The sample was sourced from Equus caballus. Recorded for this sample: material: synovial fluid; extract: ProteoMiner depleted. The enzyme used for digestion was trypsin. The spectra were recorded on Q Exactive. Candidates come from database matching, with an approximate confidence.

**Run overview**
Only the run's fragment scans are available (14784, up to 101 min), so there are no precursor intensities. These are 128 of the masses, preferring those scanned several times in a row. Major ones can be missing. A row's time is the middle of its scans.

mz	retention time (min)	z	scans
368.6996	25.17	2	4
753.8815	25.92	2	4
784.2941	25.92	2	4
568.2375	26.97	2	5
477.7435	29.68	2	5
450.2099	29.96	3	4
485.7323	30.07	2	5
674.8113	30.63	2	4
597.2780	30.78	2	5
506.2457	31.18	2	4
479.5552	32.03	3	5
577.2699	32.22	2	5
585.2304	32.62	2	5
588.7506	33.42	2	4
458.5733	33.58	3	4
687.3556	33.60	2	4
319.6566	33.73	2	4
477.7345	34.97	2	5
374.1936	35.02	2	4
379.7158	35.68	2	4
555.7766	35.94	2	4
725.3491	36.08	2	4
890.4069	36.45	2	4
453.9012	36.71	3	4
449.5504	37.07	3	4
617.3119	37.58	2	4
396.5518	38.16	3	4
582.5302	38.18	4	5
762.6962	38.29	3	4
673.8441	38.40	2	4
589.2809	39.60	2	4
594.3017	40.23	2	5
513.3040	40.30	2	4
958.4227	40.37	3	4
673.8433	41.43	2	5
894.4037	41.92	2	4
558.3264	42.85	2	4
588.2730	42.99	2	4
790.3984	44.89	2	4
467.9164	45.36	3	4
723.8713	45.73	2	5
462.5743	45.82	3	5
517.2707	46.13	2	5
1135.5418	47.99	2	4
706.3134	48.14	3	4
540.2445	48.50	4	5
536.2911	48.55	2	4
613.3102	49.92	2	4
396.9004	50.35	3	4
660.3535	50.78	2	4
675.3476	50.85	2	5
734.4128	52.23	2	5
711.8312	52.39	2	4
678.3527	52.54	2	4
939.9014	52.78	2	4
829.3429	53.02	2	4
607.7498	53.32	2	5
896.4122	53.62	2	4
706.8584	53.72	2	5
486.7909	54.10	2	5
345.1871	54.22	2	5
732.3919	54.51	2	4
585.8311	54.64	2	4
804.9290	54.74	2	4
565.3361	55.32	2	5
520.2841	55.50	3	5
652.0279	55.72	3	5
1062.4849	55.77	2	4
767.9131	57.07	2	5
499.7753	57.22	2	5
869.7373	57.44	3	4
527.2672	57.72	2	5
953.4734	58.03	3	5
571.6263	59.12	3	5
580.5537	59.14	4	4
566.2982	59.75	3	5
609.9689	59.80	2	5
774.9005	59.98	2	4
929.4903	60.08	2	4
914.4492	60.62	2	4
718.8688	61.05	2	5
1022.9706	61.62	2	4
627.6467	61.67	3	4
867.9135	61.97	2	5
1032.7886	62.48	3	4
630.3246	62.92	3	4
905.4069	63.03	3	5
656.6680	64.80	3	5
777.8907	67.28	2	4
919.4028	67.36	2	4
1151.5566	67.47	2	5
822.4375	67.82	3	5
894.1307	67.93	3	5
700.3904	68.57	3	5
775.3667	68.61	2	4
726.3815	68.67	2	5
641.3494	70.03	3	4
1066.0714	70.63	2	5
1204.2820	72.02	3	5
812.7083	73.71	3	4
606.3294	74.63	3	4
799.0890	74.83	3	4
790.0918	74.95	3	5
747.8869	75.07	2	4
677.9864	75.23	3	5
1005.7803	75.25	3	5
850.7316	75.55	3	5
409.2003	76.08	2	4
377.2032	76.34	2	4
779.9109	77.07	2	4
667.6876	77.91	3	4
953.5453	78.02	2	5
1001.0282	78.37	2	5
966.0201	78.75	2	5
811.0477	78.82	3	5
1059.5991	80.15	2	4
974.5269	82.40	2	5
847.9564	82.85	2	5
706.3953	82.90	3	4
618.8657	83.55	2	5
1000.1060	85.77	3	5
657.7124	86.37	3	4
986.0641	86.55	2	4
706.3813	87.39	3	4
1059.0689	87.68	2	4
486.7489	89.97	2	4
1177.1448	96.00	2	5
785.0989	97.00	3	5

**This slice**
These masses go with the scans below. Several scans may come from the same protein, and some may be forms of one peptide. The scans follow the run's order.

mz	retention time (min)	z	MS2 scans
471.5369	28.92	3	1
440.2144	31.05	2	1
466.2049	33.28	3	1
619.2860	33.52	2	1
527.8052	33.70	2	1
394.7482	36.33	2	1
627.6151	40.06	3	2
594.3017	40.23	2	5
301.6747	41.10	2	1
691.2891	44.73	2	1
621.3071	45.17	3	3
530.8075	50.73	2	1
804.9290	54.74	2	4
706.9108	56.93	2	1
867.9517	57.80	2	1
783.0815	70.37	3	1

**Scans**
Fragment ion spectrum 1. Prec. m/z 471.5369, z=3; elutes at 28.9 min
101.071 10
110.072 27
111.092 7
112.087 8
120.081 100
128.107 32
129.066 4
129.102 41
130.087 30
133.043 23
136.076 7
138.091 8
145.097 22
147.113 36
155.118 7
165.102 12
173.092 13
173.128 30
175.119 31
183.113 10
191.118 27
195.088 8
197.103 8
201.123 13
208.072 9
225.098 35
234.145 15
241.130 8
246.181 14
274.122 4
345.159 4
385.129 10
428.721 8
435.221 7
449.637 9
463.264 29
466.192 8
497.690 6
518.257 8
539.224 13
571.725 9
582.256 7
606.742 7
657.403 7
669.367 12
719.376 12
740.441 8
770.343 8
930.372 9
Candidate: VTAFC[Carbamidomethyl]DHM[Oxidation]SNSK
Reliability: 99%
Source protein: Adiponectin B (ADIB, A0A3B0ITF5)
Matched peaks: [(110.072, "immonium H"), (120.081, "immonium F"), (129.102, "y1-H2O"), (130.087, "y1-NH3"), (133.043, "immonium C(cam)"), (147.113, "y1"), (173.128, "a2"), (183.113, "b2-H2O"), (201.123, "b2"), (234.145, "y2"), (435.221, "y4"), (497.690, "y8^2"), (518.257, "y5-CH4SO"), (582.256, "y5"), (606.742, "y10^2"), (770.343, "y7-CH4SO"), (930.372, "y8-CH4SO")]

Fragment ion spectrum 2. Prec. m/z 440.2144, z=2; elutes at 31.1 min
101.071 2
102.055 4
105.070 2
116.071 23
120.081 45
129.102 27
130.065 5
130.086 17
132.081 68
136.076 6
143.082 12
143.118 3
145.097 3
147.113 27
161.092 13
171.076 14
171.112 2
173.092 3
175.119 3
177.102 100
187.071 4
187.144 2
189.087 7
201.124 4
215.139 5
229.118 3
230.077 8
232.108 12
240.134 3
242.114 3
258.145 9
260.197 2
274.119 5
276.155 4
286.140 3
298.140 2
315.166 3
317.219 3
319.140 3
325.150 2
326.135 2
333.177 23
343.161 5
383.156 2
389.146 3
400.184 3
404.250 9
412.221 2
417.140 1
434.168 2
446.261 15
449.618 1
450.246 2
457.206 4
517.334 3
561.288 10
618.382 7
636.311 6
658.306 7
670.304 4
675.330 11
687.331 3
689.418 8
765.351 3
Candidate: none found

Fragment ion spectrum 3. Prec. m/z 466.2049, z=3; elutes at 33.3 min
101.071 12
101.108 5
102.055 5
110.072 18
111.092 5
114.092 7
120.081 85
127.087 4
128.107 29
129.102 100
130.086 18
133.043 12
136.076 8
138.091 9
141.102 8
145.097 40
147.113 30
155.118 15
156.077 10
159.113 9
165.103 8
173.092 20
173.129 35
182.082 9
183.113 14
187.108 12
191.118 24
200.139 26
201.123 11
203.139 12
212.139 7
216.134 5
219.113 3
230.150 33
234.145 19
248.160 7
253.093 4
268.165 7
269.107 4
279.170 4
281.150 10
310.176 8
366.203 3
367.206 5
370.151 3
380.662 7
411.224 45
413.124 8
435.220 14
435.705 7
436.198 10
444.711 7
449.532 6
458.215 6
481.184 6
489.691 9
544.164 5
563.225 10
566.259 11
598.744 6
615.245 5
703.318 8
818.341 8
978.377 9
Relative to scan 1, this peptide measures about 16.00 Da lighter. The peaks in common include scan 1's b2, y1, y2 and y4. Shifted by that mass, divided by the ion's charge: that scan's y5 to 566.259, y8^2 to 489.691, y10^2 to 598.744.
Candidate: VTAFC[Carbamidomethyl]DHMSNSK
Reliability: 99%
Source protein: Adiponectin B (ADIB, A0A3B0ITF5)
Matched peaks: [(101.108, "immonium K"), (110.072, "immonium H"), (120.081, "immonium F"), (129.102, "y1-H2O"), (130.086, "y1-NH3"), (133.043, "immonium C(cam)"), (147.113, "y1"), (173.129, "a2"), (183.113, "b2-H2O"), (201.123, "b2"), (216.134, "y2-H2O"), (234.145, "y2"), (413.124, "internal C[Carbamidomethyl]DH"), (435.220, "y4"), (489.691, "y8^2"), (544.164, "internal C[Carbamidomethyl]DHM"), (563.225, "y9^2"), (566.259, "y5"), (598.744, "y10^2"), (703.318, "y6"), (818.341, "y7"), (978.377, "y8")]

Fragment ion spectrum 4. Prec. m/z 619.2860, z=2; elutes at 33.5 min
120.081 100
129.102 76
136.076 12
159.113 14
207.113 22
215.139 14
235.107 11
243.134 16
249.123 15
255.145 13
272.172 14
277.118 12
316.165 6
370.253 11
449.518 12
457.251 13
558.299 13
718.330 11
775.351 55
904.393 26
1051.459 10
Candidate: VSFEGC[Carbamidomethyl]TGQPR
Reliability: 99%
Source protein: Cadherin-1 (CDH1, F6Y0D9)
Matched peaks: [(120.081, "immonium F"), (159.113, "a2"), (207.113, "internal SF-CO"), (235.107, "internal SF"), (249.123, "internal FE-CO"), (255.145, "y2-NH3"), (272.172, "y2"), (277.118, "internal FE"), (316.165, "b3-H2O"), (457.251, "y4"), (558.299, "y5"), (718.330, "y6"), (775.351, "y7"), (904.393, "y8"), (1051.459, "y9")]

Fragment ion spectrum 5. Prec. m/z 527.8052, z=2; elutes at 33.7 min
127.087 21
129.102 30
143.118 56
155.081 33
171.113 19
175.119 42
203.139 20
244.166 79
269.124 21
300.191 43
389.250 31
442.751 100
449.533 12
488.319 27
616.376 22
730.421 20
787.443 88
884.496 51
Candidate: VAPGNQVTLR
Reliability: 99%
Source protein: Procollagen C-endopeptidase enhancer (PCOLCE, F6WZ69)
Matched peaks: [(127.087, "internal PG-CO"), (143.118, "a2"), (155.081, "internal PG"), (171.113, "b2"), (175.119, "y1"), (269.124, "internal PGN"), (389.250, "y3"), (442.751, "y8^2"), (488.319, "y4"), (616.376, "y5"), (730.421, "y6"), (787.443, "y7"), (884.496, "y8")]

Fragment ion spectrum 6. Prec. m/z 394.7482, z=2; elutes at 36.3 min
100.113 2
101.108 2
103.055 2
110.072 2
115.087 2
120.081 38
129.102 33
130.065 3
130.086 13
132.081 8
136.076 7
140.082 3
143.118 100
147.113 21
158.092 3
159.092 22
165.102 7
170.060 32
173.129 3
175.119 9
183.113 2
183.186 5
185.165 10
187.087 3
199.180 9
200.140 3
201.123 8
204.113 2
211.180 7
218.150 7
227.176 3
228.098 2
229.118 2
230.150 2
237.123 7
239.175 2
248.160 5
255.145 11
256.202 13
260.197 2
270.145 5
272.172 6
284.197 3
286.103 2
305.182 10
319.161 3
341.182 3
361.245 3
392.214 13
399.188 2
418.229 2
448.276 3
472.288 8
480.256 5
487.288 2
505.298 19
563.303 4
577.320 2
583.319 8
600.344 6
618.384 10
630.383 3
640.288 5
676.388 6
Candidate: GLLLSASK
Reliability: 75%
Close rivals: GLLLSSAK (confidence 5%)
These differ by one swap of neighbours.
Source protein: SEC14 like lipid binding 2 (SEC14L2, F7DIB3), if the peptide is right
Matched peaks for the first candidate: [(101.108, "immonium K"), (129.102, "y1-H2O"), (130.086, "y1-NH3"), (143.118, "a2"), (147.113, "y1"), (256.202, "a3"), (284.197, "b3"), (305.182, "y3"), (392.214, "y4"), (487.288, "y5-H2O"), (505.298, "y5"), (618.384, "y6")]
Likely also present: ILDSTLK, charge 2, m/z 395.24; its peaks: b2 227.176, y2 260.197, y3 361.245, y4 448.276, y5 563.303, y6 676.388

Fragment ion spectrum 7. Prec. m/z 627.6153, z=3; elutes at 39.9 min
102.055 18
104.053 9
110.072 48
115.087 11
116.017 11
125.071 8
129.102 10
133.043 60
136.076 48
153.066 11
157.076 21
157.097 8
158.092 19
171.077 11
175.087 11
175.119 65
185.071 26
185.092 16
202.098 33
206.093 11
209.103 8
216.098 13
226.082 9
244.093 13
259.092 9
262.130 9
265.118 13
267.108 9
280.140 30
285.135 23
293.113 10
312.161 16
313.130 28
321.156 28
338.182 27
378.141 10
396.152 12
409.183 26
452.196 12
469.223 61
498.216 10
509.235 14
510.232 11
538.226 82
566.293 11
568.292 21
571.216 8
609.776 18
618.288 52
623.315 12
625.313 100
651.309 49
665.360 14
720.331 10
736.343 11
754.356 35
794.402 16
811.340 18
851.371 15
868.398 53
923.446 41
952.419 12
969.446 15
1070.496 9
Candidate: AAHEEIC[Carbamidomethyl]TTNEGVMYR
Reliability: 99%
Source protein: Fibronectin (FN1, Q28377)
Matched peaks: [(102.055, "immonium E"), (104.053, "immonium M"), (110.072, "immonium H"), (115.087, "a2"), (125.071, "b2-H2O"), (129.102, "internal GV-CO"), (133.043, "immonium C(cam)"), (136.076, "immonium Y"), (157.097, "internal GV"), (158.092, "y1-NH3"), (175.119, "y1"), (209.103, "internal AH"), (216.098, "internal TN"), (226.082, "internal NE-H2O"), (244.093, "internal NE"), (259.092, "internal EE"), (262.130, "b3-H2O"), (267.108, "internal HE"), (280.140, "b3"), (321.156, "y2-NH3"), (338.182, "y2"), (378.141, "internal HEE-H2O"), (396.152, "internal HEE"), (409.183, "b4"), (452.196, "y3-NH3"), (469.223, "y3"), (498.216, "b9-H2O^2"), (509.235, "internal HEEI"), (510.232, "a5"), (538.226, "b5"), (568.292, "y4"), (623.315, "a6"), (625.313, "y5"), (651.309, "b6"), (736.343, "y6-H2O"), (754.356, "y6"), (811.340, "b7"), (851.371, "y7-NH3"), (868.398, "y7"), (952.419, "y8-NH3"), (969.446, "y8"), (1070.496, "y9")]

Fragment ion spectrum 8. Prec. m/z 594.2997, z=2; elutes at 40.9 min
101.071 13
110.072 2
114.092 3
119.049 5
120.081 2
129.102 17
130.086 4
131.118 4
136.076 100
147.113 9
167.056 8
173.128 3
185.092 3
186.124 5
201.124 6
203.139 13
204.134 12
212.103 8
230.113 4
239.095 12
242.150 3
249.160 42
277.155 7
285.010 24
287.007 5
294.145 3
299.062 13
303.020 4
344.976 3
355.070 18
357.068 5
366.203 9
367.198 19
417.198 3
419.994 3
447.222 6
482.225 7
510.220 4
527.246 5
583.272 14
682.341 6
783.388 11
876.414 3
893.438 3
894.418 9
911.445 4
Candidate: YLQTVTDYGK
Reliability: 99%
Source protein: Apolipoprotein A-II (APOA2, P83704)
Matched peaks: [(101.071, "immonium Q"), (129.102, "y1-H2O"), (130.086, "y1-NH3"), (136.076, "immonium Y"), (147.113, "y1"), (173.128, "internal TV-CO"), (186.124, "y2-H2O"), (201.124, "internal TV"), (204.134, "y2"), (212.103, "internal QT-H2O"), (230.113, "internal QT"), (242.150, "internal LQ"), (249.160, "a2"), (277.155, "b2"), (367.198, "y3"), (417.198, "internal TVTD"), (447.222, "y8-H2O^2"), (482.225, "y4"), (583.272, "y5"), (682.341, "y6"), (783.388, "y7"), (893.438, "y8-H2O"), (894.418, "y8-NH3"), (911.445, "y8")]

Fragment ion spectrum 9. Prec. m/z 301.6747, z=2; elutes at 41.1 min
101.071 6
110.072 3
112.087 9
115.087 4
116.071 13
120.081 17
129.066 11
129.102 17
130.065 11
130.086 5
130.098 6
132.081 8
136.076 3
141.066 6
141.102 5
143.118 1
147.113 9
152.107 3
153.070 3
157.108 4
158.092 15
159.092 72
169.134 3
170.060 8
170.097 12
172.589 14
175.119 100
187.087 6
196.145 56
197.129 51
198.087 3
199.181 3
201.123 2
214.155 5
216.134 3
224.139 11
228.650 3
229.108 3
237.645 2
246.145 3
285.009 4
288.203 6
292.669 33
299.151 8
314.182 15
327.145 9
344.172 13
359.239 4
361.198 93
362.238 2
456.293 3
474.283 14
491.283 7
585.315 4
Candidate: no confident match

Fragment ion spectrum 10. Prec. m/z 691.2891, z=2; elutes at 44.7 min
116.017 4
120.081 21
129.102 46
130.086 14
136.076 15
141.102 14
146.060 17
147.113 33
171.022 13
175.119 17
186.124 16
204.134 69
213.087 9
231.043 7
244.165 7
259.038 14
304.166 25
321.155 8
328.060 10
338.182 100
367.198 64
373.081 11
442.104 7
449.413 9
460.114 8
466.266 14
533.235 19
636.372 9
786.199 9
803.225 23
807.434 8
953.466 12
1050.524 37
Candidate: C[Pyro-carbamidomethyl]DNSDGNGLVYGK
Reliability: 75%
Source protein: Integrin beta-like protein 1 (ITGBL1, A0A9L0SZM1), if the peptide is right
Matched peaks: [(116.017, "a1"), (129.102, "y1-H2O"), (130.086, "y1-NH3"), (136.076, "immonium Y"), (147.113, "y1"), (186.124, "y2-H2O"), (204.134, "y2"), (231.043, "a2"), (259.038, "b2"), (367.198, "y3"), (373.081, "b3"), (442.104, "b4-H2O"), (460.114, "b4"), (466.266, "y4"), (636.372, "y6"), (786.199, "b8-NH3"), (803.225, "b8"), (807.434, "y8")]

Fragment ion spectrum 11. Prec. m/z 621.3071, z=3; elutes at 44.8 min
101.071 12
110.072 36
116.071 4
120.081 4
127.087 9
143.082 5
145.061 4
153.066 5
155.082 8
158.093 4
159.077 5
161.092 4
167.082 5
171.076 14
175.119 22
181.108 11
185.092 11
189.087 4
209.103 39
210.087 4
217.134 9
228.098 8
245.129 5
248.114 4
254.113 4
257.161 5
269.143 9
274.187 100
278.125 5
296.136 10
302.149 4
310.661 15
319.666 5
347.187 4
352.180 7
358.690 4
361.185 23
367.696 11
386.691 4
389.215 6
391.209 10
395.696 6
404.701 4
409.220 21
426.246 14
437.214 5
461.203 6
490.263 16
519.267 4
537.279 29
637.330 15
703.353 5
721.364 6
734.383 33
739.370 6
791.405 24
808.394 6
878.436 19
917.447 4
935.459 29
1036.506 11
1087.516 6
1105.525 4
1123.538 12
Candidate: HASLQTTSTGSGPFTDVR
Reliability: 99%
Source protein: Fibronectin (FN1, Q28377)
Matched peaks: [(101.071, "immonium Q"), (110.072, "immonium H"), (120.081, "immonium F"), (127.087, "internal GP-CO"), (145.061, "internal GS"), (155.082, "internal GP"), (158.093, "y1-NH3"), (159.077, "internal AS"), (161.092, "internal TS-CO"), (171.076, "internal TS-H2O"), (175.119, "y1"), (181.108, "a2"), (189.087, "internal TS"), (209.103, "b2"), (217.134, "internal PF-CO"), (245.129, "internal PF"), (257.161, "y2-NH3"), (269.143, "b5^2"), (274.187, "y2"), (278.125, "b3-H2O"), (296.136, "b3"), (302.149, "internal GPF"), (310.661, "b6-H2O^2"), (319.666, "b6^2"), (358.690, "y6-H2O^2"), (361.185, "b7-H2O^2"), (367.696, "y6^2"), (389.215, "y3"), (391.209, "b4-H2O"), (404.701, "b8-H2O^2"), (409.220, "b4"), (461.203, "internal PFTD"), (490.263, "y4"), (519.267, "b5-H2O"), (537.279, "b5"), (637.330, "y5"), (721.364, "b7-H2O"), (734.383, "y6"), (739.370, "b7"), (791.405, "y7"), (808.394, "b8-H2O"), (878.436, "y8"), (917.447, "y9-H2O"), (935.459, "y9"), (1036.506, "y10"), (1105.525, "y11-H2O"), (1123.538, "y11")]

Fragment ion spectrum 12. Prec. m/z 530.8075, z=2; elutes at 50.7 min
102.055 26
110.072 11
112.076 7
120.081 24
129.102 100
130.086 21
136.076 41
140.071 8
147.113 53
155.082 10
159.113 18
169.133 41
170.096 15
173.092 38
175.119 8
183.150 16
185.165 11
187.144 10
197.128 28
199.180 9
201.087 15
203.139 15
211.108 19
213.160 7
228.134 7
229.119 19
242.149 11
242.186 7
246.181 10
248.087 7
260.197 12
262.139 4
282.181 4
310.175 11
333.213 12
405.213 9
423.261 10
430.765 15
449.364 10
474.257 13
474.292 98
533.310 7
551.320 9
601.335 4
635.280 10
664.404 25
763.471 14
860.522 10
Candidate: AEPVIQYLK
Reliability: 99%
Source protein: Afamin (AFM, F7B3I5)
Matched peaks: [(102.055, "immonium E"), (129.102, "y1-H2O"), (130.086, "y1-NH3"), (136.076, "immonium Y"), (147.113, "y1"), (173.092, "a2"), (201.087, "b2"), (242.186, "y2-H2O"), (260.197, "y2"), (405.213, "internal IQY"), (423.261, "y3"), (430.765, "y7^2"), (533.310, "y4-H2O"), (551.320, "y4"), (601.335, "internal PVIQY"), (664.404, "y5"), (763.471, "y6"), (860.522, "y7")]

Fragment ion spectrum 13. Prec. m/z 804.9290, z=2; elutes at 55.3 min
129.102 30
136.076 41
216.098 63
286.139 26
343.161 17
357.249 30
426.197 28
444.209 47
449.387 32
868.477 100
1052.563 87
Candidate: TGGLDLPSPPTDTPLK
Reliability: 90%
Source protein: Procollagen C-endopeptidase enhancer (PCOLCE, F6WZ69)
Matched peaks: [(129.102, "y1-H2O"), (216.098, "b3"), (286.139, "internal GLD"), (343.161, "internal GGLD"), (357.249, "y3"), (426.197, "b5-H2O"), (444.209, "b5"), (868.477, "y8"), (1052.563, "y10")]

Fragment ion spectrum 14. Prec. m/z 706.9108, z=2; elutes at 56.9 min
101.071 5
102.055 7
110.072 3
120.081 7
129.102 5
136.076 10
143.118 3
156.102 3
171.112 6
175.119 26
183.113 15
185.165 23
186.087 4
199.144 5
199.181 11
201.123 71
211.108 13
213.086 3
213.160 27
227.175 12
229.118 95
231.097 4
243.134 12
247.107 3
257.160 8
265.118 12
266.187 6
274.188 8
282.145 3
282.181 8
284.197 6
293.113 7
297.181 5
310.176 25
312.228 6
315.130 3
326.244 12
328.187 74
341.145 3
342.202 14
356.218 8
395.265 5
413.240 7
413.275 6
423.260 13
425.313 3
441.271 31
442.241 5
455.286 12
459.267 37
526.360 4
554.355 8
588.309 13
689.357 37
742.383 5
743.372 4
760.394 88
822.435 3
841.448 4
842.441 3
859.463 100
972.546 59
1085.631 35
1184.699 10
Candidate: EVVLLVATEGQVR
Reliability: 99%
Source protein: Aggrecan core protein (ACAN, F7C3C6)
Matched peaks: [(101.071, "immonium Q"), (102.055, "a1"), (143.118, "internal VA-CO"), (171.112, "internal VA"), (175.119, "y1"), (185.165, "internal VL-CO"), (186.087, "internal GQ"), (199.144, "internal VV"), (199.181, "internal LL-CO"), (201.123, "a2"), (211.108, "b2-H2O"), (213.086, "internal TE-H2O"), (213.160, "internal VL"), (227.175, "internal LL"), (229.118, "b2"), (231.097, "internal TE"), (257.160, "y2-NH3"), (274.188, "y2"), (284.197, "internal LVA"), (310.176, "b3-H2O"), (312.228, "internal VVL"), (315.130, "internal EGQ"), (326.244, "internal VLL"), (328.187, "b3"), (413.275, "a4"), (423.260, "b4-H2O"), (425.313, "internal VVLL"), (441.271, "b4"), (442.241, "y4-NH3"), (459.267, "y4"), (526.360, "a5"), (554.355, "b5"), (588.309, "y5"), (689.357, "y6"), (742.383, "y7-H2O"), (743.372, "y7-NH3"), (760.394, "y7"), (841.448, "y8-H2O"), (842.441, "y8-NH3"), (859.463, "y8"), (972.546, "y9"), (1085.631, "y10"), (1184.699, "y11")]

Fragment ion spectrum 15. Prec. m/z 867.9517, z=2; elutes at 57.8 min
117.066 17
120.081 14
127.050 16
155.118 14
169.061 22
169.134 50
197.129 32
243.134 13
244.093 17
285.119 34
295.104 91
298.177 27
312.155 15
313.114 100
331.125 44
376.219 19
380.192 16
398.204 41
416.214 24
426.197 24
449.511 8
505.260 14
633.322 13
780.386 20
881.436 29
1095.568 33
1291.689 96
Candidate: EGGSIPVTLTFQEATGK
Reliability: 99%
Source protein: Cytosolic non-specific dipeptidase (CNDP2, F7B5P1)
Matched peaks: [(120.081, "immonium F"), (169.061, "b2-H2O"), (169.134, "internal PV-CO"), (197.129, "internal PV"), (244.093, "b3"), (298.177, "internal SIP"), (313.114, "b4-H2O"), (331.125, "b4"), (376.219, "y4"), (426.197, "b5-H2O"), (505.260, "y5"), (633.322, "y6"), (780.386, "y7"), (881.436, "y8"), (1095.568, "y10"), (1291.689, "y12")]

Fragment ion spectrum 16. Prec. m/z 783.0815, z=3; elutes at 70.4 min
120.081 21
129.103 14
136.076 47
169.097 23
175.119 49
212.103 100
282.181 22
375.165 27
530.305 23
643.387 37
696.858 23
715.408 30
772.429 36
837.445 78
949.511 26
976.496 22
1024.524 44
Candidate: VSLPNYPAIPTDATLELQNLR plus a sodium ion in place of a proton (+21.982 Da), site not determined
Reliability: 40%
Source protein: Aggrecan core protein (ACAN, F7C3C6), if the peptide is right
Matched peaks: [(136.076, "immonium Y"), (169.097, "b2-H2O"), (175.119, "y1"), (212.103, "internal PN"), (282.181, "b3-H2O"), (375.165, "internal PNY"), (530.305, "y4"), (643.387, "y5"), (696.858, "y12^2"), (772.429, "y6"), (837.445, "y15^2"), (1024.524, "y18^2")]

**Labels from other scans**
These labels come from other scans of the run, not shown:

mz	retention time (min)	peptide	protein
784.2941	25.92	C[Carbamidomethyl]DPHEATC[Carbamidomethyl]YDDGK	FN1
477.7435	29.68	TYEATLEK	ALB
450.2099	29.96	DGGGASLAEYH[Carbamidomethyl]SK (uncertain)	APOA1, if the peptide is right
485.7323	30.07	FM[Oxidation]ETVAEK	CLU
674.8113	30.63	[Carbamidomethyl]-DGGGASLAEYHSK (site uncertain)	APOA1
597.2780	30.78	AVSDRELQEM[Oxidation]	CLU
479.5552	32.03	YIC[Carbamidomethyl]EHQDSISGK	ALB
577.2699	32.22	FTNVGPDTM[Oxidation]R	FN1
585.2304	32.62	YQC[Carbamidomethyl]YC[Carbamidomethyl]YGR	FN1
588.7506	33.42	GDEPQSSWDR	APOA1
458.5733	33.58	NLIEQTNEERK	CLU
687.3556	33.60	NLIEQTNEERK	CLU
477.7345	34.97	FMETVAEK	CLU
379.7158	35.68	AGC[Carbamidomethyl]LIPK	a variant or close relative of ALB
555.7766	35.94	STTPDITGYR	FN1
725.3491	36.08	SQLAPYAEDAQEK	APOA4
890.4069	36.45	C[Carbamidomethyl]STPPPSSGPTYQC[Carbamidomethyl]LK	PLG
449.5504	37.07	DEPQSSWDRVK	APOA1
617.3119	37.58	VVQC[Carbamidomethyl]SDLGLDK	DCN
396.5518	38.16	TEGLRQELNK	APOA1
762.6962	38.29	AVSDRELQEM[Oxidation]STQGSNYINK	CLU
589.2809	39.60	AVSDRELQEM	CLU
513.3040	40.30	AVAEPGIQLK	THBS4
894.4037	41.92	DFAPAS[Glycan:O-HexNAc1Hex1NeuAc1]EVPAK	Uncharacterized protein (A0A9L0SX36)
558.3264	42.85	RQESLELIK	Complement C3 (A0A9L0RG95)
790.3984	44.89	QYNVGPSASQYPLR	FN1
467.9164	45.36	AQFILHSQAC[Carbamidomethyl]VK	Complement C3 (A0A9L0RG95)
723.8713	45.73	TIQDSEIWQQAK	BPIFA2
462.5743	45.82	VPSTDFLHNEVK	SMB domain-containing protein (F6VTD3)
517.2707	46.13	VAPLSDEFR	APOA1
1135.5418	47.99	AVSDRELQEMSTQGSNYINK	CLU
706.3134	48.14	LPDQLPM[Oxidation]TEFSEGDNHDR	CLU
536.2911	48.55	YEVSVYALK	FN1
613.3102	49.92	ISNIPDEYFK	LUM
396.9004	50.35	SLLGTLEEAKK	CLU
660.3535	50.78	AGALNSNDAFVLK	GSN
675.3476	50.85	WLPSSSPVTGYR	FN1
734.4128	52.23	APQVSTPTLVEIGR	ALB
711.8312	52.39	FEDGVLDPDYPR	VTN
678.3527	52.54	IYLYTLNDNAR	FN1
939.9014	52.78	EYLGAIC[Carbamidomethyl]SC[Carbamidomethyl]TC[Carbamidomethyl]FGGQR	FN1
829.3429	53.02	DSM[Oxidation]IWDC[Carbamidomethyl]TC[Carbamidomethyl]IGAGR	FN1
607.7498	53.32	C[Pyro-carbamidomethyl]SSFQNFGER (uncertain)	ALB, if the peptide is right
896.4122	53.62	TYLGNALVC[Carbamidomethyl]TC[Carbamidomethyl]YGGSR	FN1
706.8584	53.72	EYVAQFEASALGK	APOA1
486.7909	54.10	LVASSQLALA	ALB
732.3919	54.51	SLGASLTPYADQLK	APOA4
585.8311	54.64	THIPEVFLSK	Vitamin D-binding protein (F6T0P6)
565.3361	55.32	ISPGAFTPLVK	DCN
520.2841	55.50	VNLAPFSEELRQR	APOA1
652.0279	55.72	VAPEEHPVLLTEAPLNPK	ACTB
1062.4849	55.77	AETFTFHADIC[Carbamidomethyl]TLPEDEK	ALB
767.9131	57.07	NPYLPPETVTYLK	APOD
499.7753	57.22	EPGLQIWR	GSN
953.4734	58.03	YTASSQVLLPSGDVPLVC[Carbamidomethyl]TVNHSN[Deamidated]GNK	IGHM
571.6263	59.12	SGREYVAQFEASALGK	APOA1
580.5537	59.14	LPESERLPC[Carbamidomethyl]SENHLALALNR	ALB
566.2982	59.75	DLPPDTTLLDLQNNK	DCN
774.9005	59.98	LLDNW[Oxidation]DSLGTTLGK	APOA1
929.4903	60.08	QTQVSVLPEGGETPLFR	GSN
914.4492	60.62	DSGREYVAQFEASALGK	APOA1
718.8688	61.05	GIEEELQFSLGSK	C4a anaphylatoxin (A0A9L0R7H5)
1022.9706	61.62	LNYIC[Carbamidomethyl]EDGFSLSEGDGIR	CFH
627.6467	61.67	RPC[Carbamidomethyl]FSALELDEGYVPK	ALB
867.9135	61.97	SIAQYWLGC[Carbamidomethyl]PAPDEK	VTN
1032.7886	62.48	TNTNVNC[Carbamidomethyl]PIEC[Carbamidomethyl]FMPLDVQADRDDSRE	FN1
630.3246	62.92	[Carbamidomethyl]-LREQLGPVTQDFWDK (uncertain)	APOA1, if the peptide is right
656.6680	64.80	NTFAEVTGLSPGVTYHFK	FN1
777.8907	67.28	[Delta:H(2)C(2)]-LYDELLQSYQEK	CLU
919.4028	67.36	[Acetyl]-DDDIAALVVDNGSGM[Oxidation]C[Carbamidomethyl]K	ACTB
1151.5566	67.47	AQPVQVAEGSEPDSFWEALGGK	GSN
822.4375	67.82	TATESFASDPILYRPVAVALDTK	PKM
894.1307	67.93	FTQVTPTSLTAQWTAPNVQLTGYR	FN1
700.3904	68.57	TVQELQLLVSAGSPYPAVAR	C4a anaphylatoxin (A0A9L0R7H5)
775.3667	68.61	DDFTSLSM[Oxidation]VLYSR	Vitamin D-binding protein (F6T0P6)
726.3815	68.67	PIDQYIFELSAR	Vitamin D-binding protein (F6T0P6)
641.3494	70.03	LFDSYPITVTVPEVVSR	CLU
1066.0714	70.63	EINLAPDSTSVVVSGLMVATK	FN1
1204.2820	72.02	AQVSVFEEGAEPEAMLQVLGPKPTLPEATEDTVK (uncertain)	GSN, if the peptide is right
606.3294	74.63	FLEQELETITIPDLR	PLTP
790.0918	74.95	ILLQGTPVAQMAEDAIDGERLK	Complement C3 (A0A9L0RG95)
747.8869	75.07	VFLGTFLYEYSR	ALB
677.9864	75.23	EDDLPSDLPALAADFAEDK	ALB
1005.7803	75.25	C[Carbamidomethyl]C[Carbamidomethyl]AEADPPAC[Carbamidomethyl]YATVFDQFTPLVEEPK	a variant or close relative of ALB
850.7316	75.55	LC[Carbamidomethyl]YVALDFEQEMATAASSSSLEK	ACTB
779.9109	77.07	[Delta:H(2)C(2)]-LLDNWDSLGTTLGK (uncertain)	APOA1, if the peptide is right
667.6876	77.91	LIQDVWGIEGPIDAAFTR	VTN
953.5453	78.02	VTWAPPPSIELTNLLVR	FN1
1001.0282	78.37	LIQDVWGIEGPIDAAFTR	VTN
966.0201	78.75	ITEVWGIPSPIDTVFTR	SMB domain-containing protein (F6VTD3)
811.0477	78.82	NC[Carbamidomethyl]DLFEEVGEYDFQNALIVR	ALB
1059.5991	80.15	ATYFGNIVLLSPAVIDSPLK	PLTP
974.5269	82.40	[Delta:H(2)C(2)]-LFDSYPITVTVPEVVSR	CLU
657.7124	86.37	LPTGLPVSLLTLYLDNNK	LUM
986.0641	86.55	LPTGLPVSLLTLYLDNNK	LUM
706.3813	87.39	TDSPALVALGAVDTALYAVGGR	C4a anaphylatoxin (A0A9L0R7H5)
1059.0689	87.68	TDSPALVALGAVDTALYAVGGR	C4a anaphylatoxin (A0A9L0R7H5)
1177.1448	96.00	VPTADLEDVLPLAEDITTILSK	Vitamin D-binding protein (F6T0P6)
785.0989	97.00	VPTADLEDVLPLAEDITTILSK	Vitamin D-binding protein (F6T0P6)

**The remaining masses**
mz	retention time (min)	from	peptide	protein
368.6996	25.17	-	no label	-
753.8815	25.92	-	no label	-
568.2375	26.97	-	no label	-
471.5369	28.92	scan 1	VTAFC[Carbamidomethyl]DHM[Oxidation]SNSK	ADIB
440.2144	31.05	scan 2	no label	-
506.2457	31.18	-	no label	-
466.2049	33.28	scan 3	VTAFC[Carbamidomethyl]DHMSNSK	ADIB
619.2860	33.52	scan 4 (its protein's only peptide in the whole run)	VSFEGC[Carbamidomethyl]TGQPR	CDH1 (rests on one peptide)
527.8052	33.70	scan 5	VAPGNQVTLR	PCOLCE
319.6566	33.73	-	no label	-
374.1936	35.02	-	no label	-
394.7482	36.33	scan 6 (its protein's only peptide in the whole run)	GLLLSASK (uncertain)	SEC14L2, if the peptide is right (rests on one peptide)
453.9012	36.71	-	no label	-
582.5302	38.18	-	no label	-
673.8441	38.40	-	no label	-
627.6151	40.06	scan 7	AAHEEIC[Carbamidomethyl]TTNEGVMYR	FN1
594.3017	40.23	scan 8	YLQTVTDYGK	APOA2
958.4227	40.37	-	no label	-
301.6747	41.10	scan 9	no label	-
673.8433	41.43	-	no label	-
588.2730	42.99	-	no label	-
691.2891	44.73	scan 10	C[Pyro-carbamidomethyl]DNSDGNGLVYGK (uncertain)	ITGBL1, if the peptide is right
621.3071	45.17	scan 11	HASLQTTSTGSGPFTDVR	FN1
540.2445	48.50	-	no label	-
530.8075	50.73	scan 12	AEPVIQYLK	AFM
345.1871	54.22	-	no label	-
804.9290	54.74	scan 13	TGGLDLPSPPTDTPLK	PCOLCE
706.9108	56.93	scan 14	EVVLLVATEGQVR	ACAN
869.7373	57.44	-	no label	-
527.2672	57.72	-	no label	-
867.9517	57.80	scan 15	EGGSIPVTLTFQEATGK	CNDP2
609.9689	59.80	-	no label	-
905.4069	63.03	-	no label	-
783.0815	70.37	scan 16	VSLPNYPAIPTDATLELQNLR with a sodium ion in place of a proton (+21.982 Da) (unlocalised) (only a guess)	ACAN, if the peptide is right
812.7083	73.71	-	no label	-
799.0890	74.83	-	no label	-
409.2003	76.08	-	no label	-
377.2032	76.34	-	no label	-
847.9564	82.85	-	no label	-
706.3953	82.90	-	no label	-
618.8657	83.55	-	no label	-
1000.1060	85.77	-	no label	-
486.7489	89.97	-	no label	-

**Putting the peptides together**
- Scans 5 and 13: 2 peptides of Procollagen C-endopeptidase enhancer (PCOLCE, F6WZ69). These scans cover residues 157-166 and 423-438 of its 495 residues.
- Scans 7 and 11: 2 peptides of Fibronectin (FN1, Q28377). These scans cover residues 273-290 and 464-479 of its 2477 residues.